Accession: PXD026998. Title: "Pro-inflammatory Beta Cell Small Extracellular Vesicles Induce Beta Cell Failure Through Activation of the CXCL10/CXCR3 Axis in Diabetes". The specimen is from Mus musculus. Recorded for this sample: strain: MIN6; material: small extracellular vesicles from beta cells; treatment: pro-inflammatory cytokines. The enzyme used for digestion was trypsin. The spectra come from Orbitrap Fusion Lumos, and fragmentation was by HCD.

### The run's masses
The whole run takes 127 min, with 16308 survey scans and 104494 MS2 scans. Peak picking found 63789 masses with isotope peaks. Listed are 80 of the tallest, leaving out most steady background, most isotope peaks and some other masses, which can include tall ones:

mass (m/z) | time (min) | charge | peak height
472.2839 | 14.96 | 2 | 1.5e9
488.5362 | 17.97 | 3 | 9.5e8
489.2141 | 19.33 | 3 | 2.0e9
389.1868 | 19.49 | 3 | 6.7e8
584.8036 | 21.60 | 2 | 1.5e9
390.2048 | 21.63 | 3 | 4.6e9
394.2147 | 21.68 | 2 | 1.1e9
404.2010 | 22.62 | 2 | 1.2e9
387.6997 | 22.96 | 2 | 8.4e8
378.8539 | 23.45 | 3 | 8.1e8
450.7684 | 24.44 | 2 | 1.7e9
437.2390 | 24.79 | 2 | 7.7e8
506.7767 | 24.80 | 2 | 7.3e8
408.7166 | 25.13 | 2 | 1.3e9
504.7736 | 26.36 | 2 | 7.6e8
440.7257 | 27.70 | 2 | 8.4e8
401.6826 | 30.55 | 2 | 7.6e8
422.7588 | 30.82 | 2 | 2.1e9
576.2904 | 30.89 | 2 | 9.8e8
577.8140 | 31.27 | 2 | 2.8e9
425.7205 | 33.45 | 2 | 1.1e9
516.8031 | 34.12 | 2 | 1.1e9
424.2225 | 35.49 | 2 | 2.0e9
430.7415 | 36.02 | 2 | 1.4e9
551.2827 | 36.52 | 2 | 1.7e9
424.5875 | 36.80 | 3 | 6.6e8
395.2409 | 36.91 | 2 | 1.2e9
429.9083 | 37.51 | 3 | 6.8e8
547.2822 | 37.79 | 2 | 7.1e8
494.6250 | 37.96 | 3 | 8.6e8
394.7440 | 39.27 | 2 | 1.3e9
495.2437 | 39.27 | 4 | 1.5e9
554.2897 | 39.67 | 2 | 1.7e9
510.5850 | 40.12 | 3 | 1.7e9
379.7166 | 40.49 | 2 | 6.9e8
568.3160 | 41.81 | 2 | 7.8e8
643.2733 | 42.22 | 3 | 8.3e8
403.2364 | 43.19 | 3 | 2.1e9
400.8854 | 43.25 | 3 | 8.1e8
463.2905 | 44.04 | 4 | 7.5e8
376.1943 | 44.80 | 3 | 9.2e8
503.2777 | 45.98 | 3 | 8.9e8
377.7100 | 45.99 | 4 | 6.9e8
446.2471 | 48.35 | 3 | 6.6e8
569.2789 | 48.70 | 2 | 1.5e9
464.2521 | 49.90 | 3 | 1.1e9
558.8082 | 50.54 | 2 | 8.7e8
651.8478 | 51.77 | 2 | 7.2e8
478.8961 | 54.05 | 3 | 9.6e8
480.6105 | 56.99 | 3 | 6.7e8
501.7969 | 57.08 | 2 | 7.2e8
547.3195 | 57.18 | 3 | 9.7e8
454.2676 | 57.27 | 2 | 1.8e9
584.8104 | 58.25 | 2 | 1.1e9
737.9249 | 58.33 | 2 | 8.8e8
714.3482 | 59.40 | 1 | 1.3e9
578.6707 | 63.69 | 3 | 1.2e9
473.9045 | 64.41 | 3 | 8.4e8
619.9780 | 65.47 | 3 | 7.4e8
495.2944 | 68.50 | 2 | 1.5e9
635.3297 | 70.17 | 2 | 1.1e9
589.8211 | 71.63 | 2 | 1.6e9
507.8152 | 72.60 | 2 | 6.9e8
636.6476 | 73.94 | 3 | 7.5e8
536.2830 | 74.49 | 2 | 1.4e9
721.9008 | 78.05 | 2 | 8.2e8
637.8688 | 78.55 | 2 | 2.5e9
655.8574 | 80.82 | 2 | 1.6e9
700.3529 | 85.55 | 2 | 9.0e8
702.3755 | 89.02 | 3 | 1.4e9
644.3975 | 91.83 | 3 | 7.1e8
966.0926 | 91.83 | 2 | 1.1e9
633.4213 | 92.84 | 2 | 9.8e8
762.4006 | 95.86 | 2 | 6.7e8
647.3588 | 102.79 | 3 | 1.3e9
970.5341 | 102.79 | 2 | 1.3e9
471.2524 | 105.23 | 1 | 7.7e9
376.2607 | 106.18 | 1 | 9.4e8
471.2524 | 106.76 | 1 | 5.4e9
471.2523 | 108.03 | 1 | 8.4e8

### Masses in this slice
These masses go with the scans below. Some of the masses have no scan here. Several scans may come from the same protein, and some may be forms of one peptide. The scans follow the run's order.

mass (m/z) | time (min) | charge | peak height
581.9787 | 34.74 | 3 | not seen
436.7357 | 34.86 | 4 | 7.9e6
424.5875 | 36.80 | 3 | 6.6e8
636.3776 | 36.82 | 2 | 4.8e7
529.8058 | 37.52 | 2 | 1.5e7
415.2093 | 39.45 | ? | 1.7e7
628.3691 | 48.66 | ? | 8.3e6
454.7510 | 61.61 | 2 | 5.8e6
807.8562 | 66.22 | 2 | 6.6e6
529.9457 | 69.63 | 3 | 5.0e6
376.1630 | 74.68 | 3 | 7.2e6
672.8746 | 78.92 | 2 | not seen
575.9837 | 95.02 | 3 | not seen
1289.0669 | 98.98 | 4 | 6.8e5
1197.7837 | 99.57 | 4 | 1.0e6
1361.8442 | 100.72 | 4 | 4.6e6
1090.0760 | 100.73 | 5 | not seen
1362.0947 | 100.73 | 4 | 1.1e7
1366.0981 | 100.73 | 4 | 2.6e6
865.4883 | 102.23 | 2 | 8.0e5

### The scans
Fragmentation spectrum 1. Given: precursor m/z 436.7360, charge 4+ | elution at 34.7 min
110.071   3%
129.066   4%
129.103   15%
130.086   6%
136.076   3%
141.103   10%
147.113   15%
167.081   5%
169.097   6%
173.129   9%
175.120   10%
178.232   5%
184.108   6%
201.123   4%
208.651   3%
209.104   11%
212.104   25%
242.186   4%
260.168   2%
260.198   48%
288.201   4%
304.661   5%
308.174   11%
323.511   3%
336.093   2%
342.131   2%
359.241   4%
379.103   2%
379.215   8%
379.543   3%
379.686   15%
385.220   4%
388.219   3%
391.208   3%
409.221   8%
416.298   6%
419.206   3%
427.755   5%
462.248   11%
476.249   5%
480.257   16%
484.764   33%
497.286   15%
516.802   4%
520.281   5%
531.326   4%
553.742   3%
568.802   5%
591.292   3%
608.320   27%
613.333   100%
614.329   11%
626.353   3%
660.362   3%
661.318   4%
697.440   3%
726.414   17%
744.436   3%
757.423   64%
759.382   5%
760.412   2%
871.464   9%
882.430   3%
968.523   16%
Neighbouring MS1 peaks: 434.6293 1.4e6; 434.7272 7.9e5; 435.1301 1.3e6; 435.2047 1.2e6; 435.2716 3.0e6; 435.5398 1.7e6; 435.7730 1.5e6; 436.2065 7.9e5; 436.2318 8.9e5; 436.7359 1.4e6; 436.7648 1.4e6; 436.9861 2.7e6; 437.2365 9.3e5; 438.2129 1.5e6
Plausible peptides:
* AHVTAQPAPNPEDLKR [99%]
Ion assignments: imm H = 110.071, PA-CO internal = 141.103, PA internal = 169.097, VT-CO internal = 173.129, y1 = 175.120, PN-CO internal = 184.108, VT internal = 201.123, y3++ = 208.651, b2 = 209.104, PN internal = 212.104, LK internal = 242.186, b6++ = 304.661, b3 = 308.174, y8+++ = 323.511, PED internal = 342.131, y6++ = 379.215, y10+++ = 379.543, b4-H2O = 391.208, b4 = 409.221, y3 = 416.298, b5-H2O = 462.248, y8-NH3++ = 476.249, b5 = 480.257, y8++ = 484.764, y9++ = 520.281, y4 = 531.326, y10++ = 568.802, b6-NH3 = 591.292, b6 = 608.320, y5 = 660.362, y6 = 757.423, b8-NH3 = 759.382, y7 = 871.464, y8 = 968.523

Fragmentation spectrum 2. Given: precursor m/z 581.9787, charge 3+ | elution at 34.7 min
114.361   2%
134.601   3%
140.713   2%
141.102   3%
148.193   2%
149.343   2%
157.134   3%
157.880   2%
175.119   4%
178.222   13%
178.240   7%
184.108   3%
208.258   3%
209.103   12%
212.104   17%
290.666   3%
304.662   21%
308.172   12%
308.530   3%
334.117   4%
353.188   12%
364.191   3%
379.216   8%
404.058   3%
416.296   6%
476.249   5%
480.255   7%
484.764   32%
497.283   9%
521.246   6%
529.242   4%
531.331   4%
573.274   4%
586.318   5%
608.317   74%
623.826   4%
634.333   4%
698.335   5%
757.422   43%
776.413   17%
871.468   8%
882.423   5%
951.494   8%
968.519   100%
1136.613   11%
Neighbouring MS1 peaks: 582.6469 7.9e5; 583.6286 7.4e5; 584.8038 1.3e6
The same neutral mass as scan 1, in a different charge state and at about the same time. Recurring here: scan 1's y1, y3, y4, y6, y6++, y7, y8 and y8++.
Plausible peptides:
* AHVTAQPAPNPEDLKR [99%]
Ion assignments: y1 = 175.119, PN-CO internal = 184.108, b2 = 209.103, PN internal = 212.104, b6++ = 304.662, b3 = 308.172, b7++ = 353.188, y6++ = 379.216, y3 = 416.296, y8-NH3++ = 476.249, b5 = 480.255, y8++ = 484.764, y4 = 531.331, b6 = 608.317, y11-H2O++ = 623.826, y6 = 757.422, b8 = 776.413, y7 = 871.468, y8-NH3 = 951.494, y8 = 968.519, y10 = 1136.613

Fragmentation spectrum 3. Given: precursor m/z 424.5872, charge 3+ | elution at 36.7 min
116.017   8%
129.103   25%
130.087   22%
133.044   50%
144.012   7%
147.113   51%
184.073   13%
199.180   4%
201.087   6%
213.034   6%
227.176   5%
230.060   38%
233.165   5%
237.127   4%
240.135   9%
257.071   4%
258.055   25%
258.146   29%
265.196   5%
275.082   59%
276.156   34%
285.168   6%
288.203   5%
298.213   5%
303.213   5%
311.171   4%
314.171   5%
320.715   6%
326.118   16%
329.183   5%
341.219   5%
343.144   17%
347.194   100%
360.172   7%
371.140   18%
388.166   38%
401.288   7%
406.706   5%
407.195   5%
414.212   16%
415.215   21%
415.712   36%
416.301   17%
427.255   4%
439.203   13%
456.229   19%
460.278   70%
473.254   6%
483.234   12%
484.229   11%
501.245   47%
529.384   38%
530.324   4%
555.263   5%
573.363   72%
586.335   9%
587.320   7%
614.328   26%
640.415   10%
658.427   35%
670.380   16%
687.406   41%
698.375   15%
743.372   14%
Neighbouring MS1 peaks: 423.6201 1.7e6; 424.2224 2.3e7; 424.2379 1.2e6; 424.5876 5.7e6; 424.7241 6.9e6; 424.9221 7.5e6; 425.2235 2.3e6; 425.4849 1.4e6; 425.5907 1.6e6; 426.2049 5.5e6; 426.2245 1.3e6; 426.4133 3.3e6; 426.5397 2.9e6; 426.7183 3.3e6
Plausible peptides:
* RQESLELIRK [99%]
Ion assignments: y1-H2O = 129.103, y1-NH3 = 130.087, y1 = 147.113, y4++ = 265.196, b2 = 285.168, y2 = 303.213, y5-H2O++ = 320.715, b3 = 414.212, y3 = 416.301, b4-H2O = 483.234, b4 = 501.245, y4 = 529.384, a5 = 586.335, b5 = 614.328, y5-H2O = 640.415, y5 = 658.427, b6 = 743.372
Probably mixed in: C(+57.02)NLLAEK (2+, m/z 424.22): b2 = 275.082, y2 = 276.156, y3 = 347.194, b3 = 388.166, y4 = 460.278, y5 = 573.363, y6 = 687.406

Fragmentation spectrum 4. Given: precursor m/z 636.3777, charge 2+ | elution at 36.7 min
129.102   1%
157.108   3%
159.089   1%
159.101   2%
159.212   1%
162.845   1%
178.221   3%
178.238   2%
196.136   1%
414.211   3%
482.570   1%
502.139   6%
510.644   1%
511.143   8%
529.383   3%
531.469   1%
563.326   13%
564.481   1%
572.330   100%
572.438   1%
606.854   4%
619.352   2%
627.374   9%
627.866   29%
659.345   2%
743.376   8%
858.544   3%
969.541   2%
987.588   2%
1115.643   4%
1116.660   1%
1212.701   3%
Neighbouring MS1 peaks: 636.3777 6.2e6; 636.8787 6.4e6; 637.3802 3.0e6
The same neutral mass as scan 3, at another charge and at about the same time. Recurring here: that scan's b3, b6 and y4.
Plausible peptides:
* RQESLELIRK [99%]
Ion assignments: y1-H2O = 129.102, b3 = 414.211, y4 = 529.383, b9++ = 563.326, parent-H2O++ = 627.374, parent-NH3++ = 627.866, b6 = 743.376, y7 = 858.544, b8 = 969.541, y8 = 987.588, y9 = 1115.643

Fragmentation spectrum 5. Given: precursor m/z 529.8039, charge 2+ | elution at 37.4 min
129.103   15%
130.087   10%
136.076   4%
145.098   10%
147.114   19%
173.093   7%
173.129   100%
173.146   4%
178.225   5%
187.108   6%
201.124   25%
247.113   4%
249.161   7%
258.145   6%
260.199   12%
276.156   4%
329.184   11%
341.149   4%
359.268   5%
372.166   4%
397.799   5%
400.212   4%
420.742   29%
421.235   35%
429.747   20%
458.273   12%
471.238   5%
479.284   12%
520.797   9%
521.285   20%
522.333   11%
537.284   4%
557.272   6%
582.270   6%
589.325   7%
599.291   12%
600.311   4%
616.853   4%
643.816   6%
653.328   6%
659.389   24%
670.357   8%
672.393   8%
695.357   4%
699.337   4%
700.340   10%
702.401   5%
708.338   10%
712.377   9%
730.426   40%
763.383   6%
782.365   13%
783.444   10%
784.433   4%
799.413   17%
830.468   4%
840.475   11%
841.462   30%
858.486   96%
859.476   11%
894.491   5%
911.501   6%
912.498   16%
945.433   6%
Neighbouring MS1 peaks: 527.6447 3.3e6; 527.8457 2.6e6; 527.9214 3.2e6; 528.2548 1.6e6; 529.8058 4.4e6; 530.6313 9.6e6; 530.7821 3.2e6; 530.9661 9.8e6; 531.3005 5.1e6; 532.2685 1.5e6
Plausible peptides:
* TVQAHYVLK [99%]
Ion assignments: y1-H2O = 129.103, y1-NH3 = 130.087, imm Y = 136.076, y1 = 147.114, a2 = 173.129, b2 = 201.124, y2 = 260.199, b3 = 329.184, y3 = 359.268, AHY internal = 372.166, y7-NH3++ = 421.235, y7++ = 429.747, AHYV internal = 471.238, y8++ = 479.284, parent-H2O++ = 520.797, parent-NH3++ = 521.285, y4 = 522.333, b5 = 537.284, y5 = 659.389, b6 = 700.340, y6 = 730.426, b7 = 799.413, y7-NH3 = 841.462, y7 = 858.486, b8-H2O = 894.491, b8 = 912.498

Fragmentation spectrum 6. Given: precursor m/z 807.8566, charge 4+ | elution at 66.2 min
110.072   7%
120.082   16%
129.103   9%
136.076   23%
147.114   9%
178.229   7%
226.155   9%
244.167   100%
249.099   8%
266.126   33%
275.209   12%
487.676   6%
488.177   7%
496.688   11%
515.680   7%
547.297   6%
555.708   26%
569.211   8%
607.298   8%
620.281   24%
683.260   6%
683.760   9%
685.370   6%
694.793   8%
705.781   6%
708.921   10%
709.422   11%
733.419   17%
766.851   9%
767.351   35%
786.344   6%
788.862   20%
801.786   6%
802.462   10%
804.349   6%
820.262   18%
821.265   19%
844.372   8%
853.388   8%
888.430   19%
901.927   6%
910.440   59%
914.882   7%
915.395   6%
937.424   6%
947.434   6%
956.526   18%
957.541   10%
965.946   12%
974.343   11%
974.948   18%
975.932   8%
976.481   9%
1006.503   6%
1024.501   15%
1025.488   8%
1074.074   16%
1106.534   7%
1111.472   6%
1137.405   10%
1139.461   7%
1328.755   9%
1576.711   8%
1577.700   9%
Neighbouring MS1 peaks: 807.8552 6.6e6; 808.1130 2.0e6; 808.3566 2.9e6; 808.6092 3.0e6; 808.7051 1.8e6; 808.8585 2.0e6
Plausible peptides:
* HQPQEFPTYVEPTNDEIC(+57.02)EAFRKDPK and an iron(III) ion in place of three protons (+52.911 Da), position not fixed by the fragments [40%]
Ion assignments: imm H = 110.072, imm F = 120.082, y1-H2O = 129.103, imm Y = 136.076, y1 = 147.114, y2-H2O = 226.155, y2 = 244.167, b2-NH3 = 249.099, b2 = 266.126, FRKD internal = 547.297, y15+++ = 607.298, b6 = 820.262, b6 iso1 = 821.265, y15-NH3++ = 901.927, y15++ = 910.440, y17++ = 1024.501

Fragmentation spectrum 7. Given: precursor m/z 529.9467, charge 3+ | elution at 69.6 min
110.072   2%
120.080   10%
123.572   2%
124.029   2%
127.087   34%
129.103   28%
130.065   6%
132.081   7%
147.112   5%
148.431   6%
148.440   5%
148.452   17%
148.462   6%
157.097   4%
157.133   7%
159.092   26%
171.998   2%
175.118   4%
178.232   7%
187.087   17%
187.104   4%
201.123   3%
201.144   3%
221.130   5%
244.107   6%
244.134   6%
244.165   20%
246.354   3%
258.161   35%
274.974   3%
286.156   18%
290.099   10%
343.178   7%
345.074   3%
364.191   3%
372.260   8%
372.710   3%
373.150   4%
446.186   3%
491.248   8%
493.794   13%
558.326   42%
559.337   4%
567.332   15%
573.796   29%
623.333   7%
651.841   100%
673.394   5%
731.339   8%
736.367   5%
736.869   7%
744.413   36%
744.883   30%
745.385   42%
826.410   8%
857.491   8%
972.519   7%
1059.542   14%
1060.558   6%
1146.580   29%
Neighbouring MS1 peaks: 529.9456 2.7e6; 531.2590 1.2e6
Plausible peptides:
* VWGVSSDLWGEKPK [99%]
Ion assignments: y1-H2O = 129.103, y1 = 147.112, GV internal = 157.097, imm W = 159.092, WG internal = 244.107, y2 = 244.165, a2 = 258.161, b2 = 286.156, SSD internal = 290.099, b3 = 343.178, y6-NH3++ = 364.191, y3 = 372.260, y6++ = 372.710, WGE internal = 373.150, y5 = 558.326, y10++ = 573.796, y11++ = 623.333, y12++ = 651.841, b7 = 731.339, y13-NH3++ = 736.367, y13-NH3++ iso1 = 736.869, y6 = 744.413, y13++ = 744.883, y13++ iso1 = 745.385, b8-H2O = 826.410, y7 = 857.491, y8 = 972.519, y9 = 1059.542, y10 = 1146.580

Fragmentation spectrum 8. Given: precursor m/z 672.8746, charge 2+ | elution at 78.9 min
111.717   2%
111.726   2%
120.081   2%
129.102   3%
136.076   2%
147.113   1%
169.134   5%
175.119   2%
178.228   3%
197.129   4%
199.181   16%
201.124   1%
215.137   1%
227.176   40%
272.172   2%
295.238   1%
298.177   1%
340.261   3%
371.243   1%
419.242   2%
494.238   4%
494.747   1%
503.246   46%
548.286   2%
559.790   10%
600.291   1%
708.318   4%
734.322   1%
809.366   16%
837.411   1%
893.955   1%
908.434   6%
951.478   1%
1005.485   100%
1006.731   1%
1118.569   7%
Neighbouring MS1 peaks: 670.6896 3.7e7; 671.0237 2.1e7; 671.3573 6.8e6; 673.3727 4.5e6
Plausible peptides:
* LLIPVTC(+57.02)EFPR [99%]
Ion assignments: imm F = 120.081, PV-CO internal = 169.134, y1 = 175.119, PV internal = 197.129, a2 = 199.181, VT internal = 201.124, b2 = 227.176, y2 = 272.172, PVT internal = 298.177, b3 = 340.261, y3 = 419.242, y8-H2O++ = 494.238, y8++ = 503.246, y4 = 548.286, y9++ = 559.790, y5 = 708.318, PVTC(+57.02)EF internal = 734.322, y6 = 809.366, y7 = 908.434, y8 = 1005.485, y9 = 1118.569

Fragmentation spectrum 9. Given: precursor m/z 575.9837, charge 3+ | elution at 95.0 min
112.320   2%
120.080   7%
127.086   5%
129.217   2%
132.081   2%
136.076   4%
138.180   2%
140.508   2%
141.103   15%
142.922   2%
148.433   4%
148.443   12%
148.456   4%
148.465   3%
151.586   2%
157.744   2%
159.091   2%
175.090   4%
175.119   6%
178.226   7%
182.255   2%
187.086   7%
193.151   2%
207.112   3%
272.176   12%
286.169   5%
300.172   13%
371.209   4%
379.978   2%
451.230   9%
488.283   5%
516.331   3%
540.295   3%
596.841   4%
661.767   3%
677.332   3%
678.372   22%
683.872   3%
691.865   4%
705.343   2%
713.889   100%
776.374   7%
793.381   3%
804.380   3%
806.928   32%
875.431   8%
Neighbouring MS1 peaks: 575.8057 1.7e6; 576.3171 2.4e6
Plausible peptides:
* LWAYLTINQLLAER with a sodium ion in place of a proton (+21.982 Da); the site is not settled [40%]
Ion assignments: imm Y = 136.076, imm W = 159.091, y1 = 175.119, a2 = 272.176, b2 = 300.172, b3 = 371.209, y9++ = 540.295, y10++ = 596.841, y11++ = 678.372, y12++ = 713.889, y13++ = 806.928

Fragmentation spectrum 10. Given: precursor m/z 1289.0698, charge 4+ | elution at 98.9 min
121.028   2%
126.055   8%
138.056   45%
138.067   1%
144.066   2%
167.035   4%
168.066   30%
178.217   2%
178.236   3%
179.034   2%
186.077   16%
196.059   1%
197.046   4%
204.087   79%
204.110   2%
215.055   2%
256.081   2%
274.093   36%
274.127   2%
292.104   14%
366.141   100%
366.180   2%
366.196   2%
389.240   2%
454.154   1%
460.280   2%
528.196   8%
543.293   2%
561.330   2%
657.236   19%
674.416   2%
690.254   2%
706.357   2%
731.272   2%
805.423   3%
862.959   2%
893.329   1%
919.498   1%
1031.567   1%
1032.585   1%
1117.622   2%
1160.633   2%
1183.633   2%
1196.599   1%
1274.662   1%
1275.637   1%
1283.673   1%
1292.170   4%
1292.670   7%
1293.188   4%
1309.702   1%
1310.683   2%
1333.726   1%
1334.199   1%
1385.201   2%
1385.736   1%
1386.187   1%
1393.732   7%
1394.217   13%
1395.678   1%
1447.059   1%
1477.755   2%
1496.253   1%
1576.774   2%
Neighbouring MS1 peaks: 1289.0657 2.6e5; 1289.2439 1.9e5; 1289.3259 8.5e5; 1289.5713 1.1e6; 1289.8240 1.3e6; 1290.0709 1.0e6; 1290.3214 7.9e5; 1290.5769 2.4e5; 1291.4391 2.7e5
Plausible peptides:
* FAPNIYVLDYLN(+2569.90)ETQQLTAELK [90%]
Ion assignments: oxonium HexNAc fragment = 138.056, oxonium HexNAc fragment = 144.066, oxonium HexNAc-2H2O = 168.066, oxonium HexNAc-H2O = 186.077, oxonium HexNAc = 204.087, oxonium NeuAc-H2O = 274.093, oxonium NeuAc = 292.104, oxonium HexHexNAc = 366.141, y3 = 389.240, y4 = 460.280, oxonium Hex2HexNAc = 528.196, b5 = 543.293, y5 = 561.330, oxonium HexHexNAcNeuAc = 657.236, y6 = 674.416, b6 = 706.357, b7 = 805.423, y9 = 1031.567, y10 = 1160.633, b10 = 1196.599, y11 = 1274.662, Y0++ = 1292.170, b11-NH3 = 1292.670, b11 = 1309.702, Y1++ = 1393.732

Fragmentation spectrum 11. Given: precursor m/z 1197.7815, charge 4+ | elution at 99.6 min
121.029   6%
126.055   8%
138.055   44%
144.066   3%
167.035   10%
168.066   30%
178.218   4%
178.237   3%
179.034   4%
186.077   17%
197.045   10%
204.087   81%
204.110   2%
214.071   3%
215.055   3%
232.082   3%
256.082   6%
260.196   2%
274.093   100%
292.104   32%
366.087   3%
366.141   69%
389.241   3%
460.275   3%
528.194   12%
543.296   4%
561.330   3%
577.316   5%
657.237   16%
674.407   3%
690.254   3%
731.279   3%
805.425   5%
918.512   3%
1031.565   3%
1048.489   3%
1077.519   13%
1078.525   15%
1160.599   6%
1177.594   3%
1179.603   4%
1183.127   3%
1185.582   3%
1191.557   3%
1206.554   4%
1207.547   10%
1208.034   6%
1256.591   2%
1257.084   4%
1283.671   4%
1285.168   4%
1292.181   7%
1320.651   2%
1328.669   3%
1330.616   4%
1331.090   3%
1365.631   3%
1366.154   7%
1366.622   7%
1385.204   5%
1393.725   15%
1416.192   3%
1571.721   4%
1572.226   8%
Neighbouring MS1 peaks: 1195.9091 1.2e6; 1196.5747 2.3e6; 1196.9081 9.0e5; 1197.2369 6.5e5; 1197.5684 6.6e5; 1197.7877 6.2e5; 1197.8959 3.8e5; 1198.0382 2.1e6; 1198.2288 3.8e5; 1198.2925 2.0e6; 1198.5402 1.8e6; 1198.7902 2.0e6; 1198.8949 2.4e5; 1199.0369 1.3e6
Plausible peptides:
* FAPNIYVLDYLN(+2204.77)ETQQLTAELK [90%]
Ion assignments: oxonium HexNAc fragment = 138.055, oxonium HexNAc fragment = 144.066, oxonium HexNAc-2H2O = 168.066, oxonium HexNAc-H2O = 186.077, oxonium HexNAc = 204.087, y2 = 260.196, oxonium NeuAc-H2O = 274.093, oxonium NeuAc = 292.104, oxonium HexHexNAc = 366.141, y3 = 389.241, y4 = 460.275, oxonium Hex2HexNAc = 528.194, b5 = 543.296, y5 = 561.330, oxonium HexHexNAcNeuAc = 657.237, y6 = 674.407, b7 = 805.425, b8 = 918.512, y9 = 1031.565, y10 = 1160.599, y20++ = 1183.127, Y0++ = 1292.181, Y1++ = 1393.725

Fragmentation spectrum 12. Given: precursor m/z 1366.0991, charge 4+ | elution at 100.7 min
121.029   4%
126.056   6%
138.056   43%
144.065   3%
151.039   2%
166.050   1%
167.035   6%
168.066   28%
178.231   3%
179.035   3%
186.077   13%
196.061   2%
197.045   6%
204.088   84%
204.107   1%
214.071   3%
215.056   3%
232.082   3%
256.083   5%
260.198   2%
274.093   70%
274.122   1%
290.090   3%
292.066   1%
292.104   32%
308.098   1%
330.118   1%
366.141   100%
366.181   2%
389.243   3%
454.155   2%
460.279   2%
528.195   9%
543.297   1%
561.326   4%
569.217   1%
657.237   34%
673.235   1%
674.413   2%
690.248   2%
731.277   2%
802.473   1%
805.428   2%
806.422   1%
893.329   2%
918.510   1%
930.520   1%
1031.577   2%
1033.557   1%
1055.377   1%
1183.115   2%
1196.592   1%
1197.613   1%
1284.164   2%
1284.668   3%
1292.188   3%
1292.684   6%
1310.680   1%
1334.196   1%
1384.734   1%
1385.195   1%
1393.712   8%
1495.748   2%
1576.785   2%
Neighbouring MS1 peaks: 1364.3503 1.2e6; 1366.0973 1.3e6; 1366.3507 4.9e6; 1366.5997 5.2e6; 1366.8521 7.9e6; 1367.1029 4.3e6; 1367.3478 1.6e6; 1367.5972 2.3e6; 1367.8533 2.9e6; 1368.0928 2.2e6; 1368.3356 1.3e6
Plausible peptides:
* FAPNIYVLDYLNETQQLTAELK with an N-glycan of about 2878 Da, composition not settled [90%]
Ion assignments: oxonium HexNAc fragment = 138.056, oxonium HexNAc fragment = 144.065, oxonium HexNAc-2H2O = 168.066, oxonium HexNAc-H2O = 186.077, oxonium HexNAc = 204.088, y2 = 260.198, oxonium NeuAc-H2O = 274.093, oxonium NeuAc = 292.104, oxonium HexHexNAc = 366.141, y3 = 389.243, y4 = 460.279, oxonium Hex2HexNAc = 528.195, b5 = 543.297, y5 = 561.326, oxonium HexHexNAcNeuAc = 657.237, y6 = 674.413, y7 = 802.473, b7 = 805.428, b8 = 918.510, y8 = 930.520, y9 = 1031.577, y20++ = 1183.115, b10 = 1196.592, Y0++ = 1292.188, Y0++ iso1 = 1292.684, Y1++ = 1393.712

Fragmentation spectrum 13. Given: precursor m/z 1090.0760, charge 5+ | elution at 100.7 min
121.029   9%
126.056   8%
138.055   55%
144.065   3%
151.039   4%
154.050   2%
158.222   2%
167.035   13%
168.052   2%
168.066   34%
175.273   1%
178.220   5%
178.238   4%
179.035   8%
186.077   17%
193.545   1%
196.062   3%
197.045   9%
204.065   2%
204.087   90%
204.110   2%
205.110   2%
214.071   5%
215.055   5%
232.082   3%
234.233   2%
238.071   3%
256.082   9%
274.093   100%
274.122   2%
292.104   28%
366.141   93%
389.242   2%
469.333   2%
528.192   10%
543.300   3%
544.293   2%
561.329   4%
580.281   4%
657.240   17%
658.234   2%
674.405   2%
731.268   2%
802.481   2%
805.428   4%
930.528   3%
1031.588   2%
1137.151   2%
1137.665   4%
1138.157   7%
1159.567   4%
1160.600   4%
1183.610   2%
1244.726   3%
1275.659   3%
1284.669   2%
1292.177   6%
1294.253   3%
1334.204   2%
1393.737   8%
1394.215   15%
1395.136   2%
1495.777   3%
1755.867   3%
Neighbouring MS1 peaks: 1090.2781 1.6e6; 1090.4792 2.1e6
Plausible peptides:
* FAPNIYVLDYLN(+2861.00)ETQQLTAELK selected as M+2 [90%]
Ion assignments: oxonium HexNAc fragment = 138.055, oxonium HexNAc fragment = 144.065, oxonium HexNAc-2H2O = 168.066, oxonium HexNAc-H2O = 186.077, oxonium HexNAc = 204.087, oxonium NeuAc-H2O = 274.093, oxonium NeuAc = 292.104, oxonium HexHexNAc = 366.141, y3 = 389.242, oxonium Hex2HexNAc = 528.192, b5 = 543.300, y5-NH3 = 544.293, y5 = 561.329, oxonium HexHexNAcNeuAc = 657.240, y6 = 674.405, y7 = 802.481, b7 = 805.428, y8 = 930.528, y9 = 1031.588, y10 = 1160.600, Y0++ = 1292.177, Y1++ = 1393.737

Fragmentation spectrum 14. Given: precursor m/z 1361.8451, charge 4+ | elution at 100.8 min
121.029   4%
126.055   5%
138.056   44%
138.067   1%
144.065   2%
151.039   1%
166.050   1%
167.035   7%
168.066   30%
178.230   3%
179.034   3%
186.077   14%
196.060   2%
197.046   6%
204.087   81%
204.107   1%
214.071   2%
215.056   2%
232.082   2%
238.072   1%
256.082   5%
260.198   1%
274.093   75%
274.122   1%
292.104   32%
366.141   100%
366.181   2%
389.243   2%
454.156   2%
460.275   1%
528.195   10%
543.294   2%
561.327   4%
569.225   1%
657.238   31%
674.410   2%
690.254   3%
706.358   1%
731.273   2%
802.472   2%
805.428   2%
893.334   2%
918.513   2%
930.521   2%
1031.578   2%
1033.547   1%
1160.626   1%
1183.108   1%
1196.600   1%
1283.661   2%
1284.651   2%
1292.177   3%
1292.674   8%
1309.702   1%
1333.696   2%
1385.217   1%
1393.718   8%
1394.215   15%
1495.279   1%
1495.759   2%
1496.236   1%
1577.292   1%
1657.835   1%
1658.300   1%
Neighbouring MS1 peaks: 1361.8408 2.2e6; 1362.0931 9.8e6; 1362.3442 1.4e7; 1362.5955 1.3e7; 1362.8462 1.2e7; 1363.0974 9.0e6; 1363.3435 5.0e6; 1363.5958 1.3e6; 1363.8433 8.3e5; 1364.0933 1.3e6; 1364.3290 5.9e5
Plausible peptides:
* FAPNIYVLDYLN(+2861.00)ETQQLTAELK [90%]
Ion assignments: oxonium HexNAc fragment = 138.056, oxonium HexNAc fragment = 144.065, oxonium HexNAc-2H2O = 168.066, oxonium HexNAc-H2O = 186.077, oxonium HexNAc = 204.087, y2 = 260.198, oxonium NeuAc-H2O = 274.093, oxonium NeuAc = 292.104, oxonium HexHexNAc = 366.141, y3 = 389.243, y4 = 460.275, oxonium Hex2HexNAc = 528.195, b5 = 543.294, y5 = 561.327, oxonium HexHexNAcNeuAc = 657.238, y6 = 674.410, b6 = 706.358, y7 = 802.472, b7 = 805.428, b8 = 918.513, y8 = 930.521, y9 = 1031.578, b9 = 1033.547, y10 = 1160.626, y20++ = 1183.108, b10 = 1196.600, Y0++ = 1292.177, b11-NH3 = 1292.674, b11 = 1309.702, Y1++ = 1393.718, Y1++ iso1 = 1394.215, Y2++ = 1495.279

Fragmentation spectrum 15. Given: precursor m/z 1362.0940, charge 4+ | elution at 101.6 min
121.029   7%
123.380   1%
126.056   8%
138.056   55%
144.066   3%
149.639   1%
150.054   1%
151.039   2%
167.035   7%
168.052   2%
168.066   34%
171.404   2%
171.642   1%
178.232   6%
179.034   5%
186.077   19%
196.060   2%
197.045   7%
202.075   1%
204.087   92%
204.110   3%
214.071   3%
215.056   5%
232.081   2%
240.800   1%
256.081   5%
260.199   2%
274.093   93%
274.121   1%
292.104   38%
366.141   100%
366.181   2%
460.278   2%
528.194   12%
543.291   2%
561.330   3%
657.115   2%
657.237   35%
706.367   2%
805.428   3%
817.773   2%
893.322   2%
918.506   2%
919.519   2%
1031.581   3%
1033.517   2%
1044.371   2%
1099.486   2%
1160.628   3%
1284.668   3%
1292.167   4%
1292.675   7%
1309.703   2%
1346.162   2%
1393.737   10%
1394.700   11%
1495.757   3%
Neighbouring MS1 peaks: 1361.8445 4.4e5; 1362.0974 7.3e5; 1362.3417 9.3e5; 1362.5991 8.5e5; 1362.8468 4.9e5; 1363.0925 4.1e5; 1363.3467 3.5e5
Plausible peptides:
* FAPNIYVLDYLN(+2861.00)ETQQLTAELK selected as M+1 [90%]
Ion assignments: oxonium HexNAc fragment = 138.056, oxonium HexNAc fragment = 144.066, oxonium HexNAc-2H2O = 168.066, oxonium HexNAc-H2O = 186.077, oxonium HexNAc = 204.087, y2 = 260.199, oxonium NeuAc-H2O = 274.093, oxonium NeuAc = 292.104, oxonium HexHexNAc = 366.141, y4 = 460.278, oxonium Hex2HexNAc = 528.194, b5 = 543.291, y5 = 561.330, oxonium HexHexNAcNeuAc = 657.237, b6 = 706.367, b7 = 805.428, b8 = 918.506, y9 = 1031.581, y10 = 1160.628, Y0++ = 1292.167, b11-NH3 = 1292.675, b11 = 1309.703, Y1++ = 1393.737

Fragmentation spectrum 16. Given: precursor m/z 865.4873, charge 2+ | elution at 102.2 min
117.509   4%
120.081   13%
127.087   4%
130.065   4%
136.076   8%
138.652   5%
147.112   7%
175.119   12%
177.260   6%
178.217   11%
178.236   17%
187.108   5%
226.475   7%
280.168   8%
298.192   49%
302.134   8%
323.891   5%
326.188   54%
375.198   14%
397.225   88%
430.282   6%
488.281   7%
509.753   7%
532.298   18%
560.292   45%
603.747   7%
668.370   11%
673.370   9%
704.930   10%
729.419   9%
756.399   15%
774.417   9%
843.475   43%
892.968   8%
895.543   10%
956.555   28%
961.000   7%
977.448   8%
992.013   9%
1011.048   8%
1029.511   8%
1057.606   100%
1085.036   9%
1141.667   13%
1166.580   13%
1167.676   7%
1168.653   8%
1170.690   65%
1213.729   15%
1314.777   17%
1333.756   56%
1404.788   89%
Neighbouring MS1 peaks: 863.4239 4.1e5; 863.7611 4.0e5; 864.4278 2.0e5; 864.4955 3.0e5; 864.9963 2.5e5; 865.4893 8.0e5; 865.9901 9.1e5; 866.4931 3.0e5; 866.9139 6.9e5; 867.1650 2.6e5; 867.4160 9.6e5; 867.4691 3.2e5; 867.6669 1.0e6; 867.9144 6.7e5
Plausible peptides:
* (+26.02)-LWAYLTINQLLAER [85%]
Ion assignments: imm Y = 136.076, y1 = 175.119, a2 = 298.192, b2 = 326.188, y3 = 375.198, b3 = 397.225, y4 = 488.281, b4 = 560.292, b5 = 673.370, y6 = 729.419, b6-H2O = 756.399, b6 = 774.417, y7 = 843.475, y8 = 956.555, y9 = 1057.606, y10 = 1170.690, y11 = 1333.756, y12 = 1404.788

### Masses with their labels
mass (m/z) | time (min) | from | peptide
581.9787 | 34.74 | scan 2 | AHVTAQPAPNPEDLKR
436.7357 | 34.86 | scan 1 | AHVTAQPAPNPEDLKR
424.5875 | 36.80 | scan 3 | RQESLELIRK
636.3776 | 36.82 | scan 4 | RQESLELIRK
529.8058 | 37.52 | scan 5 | TVQAHYVLK
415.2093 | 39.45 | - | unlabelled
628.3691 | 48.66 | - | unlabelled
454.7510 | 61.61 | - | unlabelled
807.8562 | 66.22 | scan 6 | HQPQEFPTYVEPTNDEIC(+57.02)EAFRKDPK and an iron(III) ion in place of three protons (+52.911 Da), position not fixed by the fragments (only a guess)
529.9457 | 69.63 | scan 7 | VWGVSSDLWGEKPK
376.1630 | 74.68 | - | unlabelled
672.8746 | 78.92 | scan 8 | LLIPVTC(+57.02)EFPR
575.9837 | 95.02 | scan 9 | LWAYLTINQLLAER with a sodium ion in place of a proton (+21.982 Da); the site is not settled (only a guess)
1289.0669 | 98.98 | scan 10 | FAPNIYVLDYLN(+2569.90)ETQQLTAELK
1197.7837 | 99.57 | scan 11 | FAPNIYVLDYLN(+2204.77)ETQQLTAELK
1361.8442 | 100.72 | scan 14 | FAPNIYVLDYLN(+2861.00)ETQQLTAELK
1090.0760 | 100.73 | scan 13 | FAPNIYVLDYLN(+2861.00)ETQQLTAELK selected as M+2
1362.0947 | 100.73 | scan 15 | FAPNIYVLDYLN(+2861.00)ETQQLTAELK selected as M+1
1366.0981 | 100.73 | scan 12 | FAPNIYVLDYLNETQQLTAELK with an N-glycan of about 2878 Da, composition not settled
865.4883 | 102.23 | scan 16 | (+26.02)-LWAYLTINQLLAER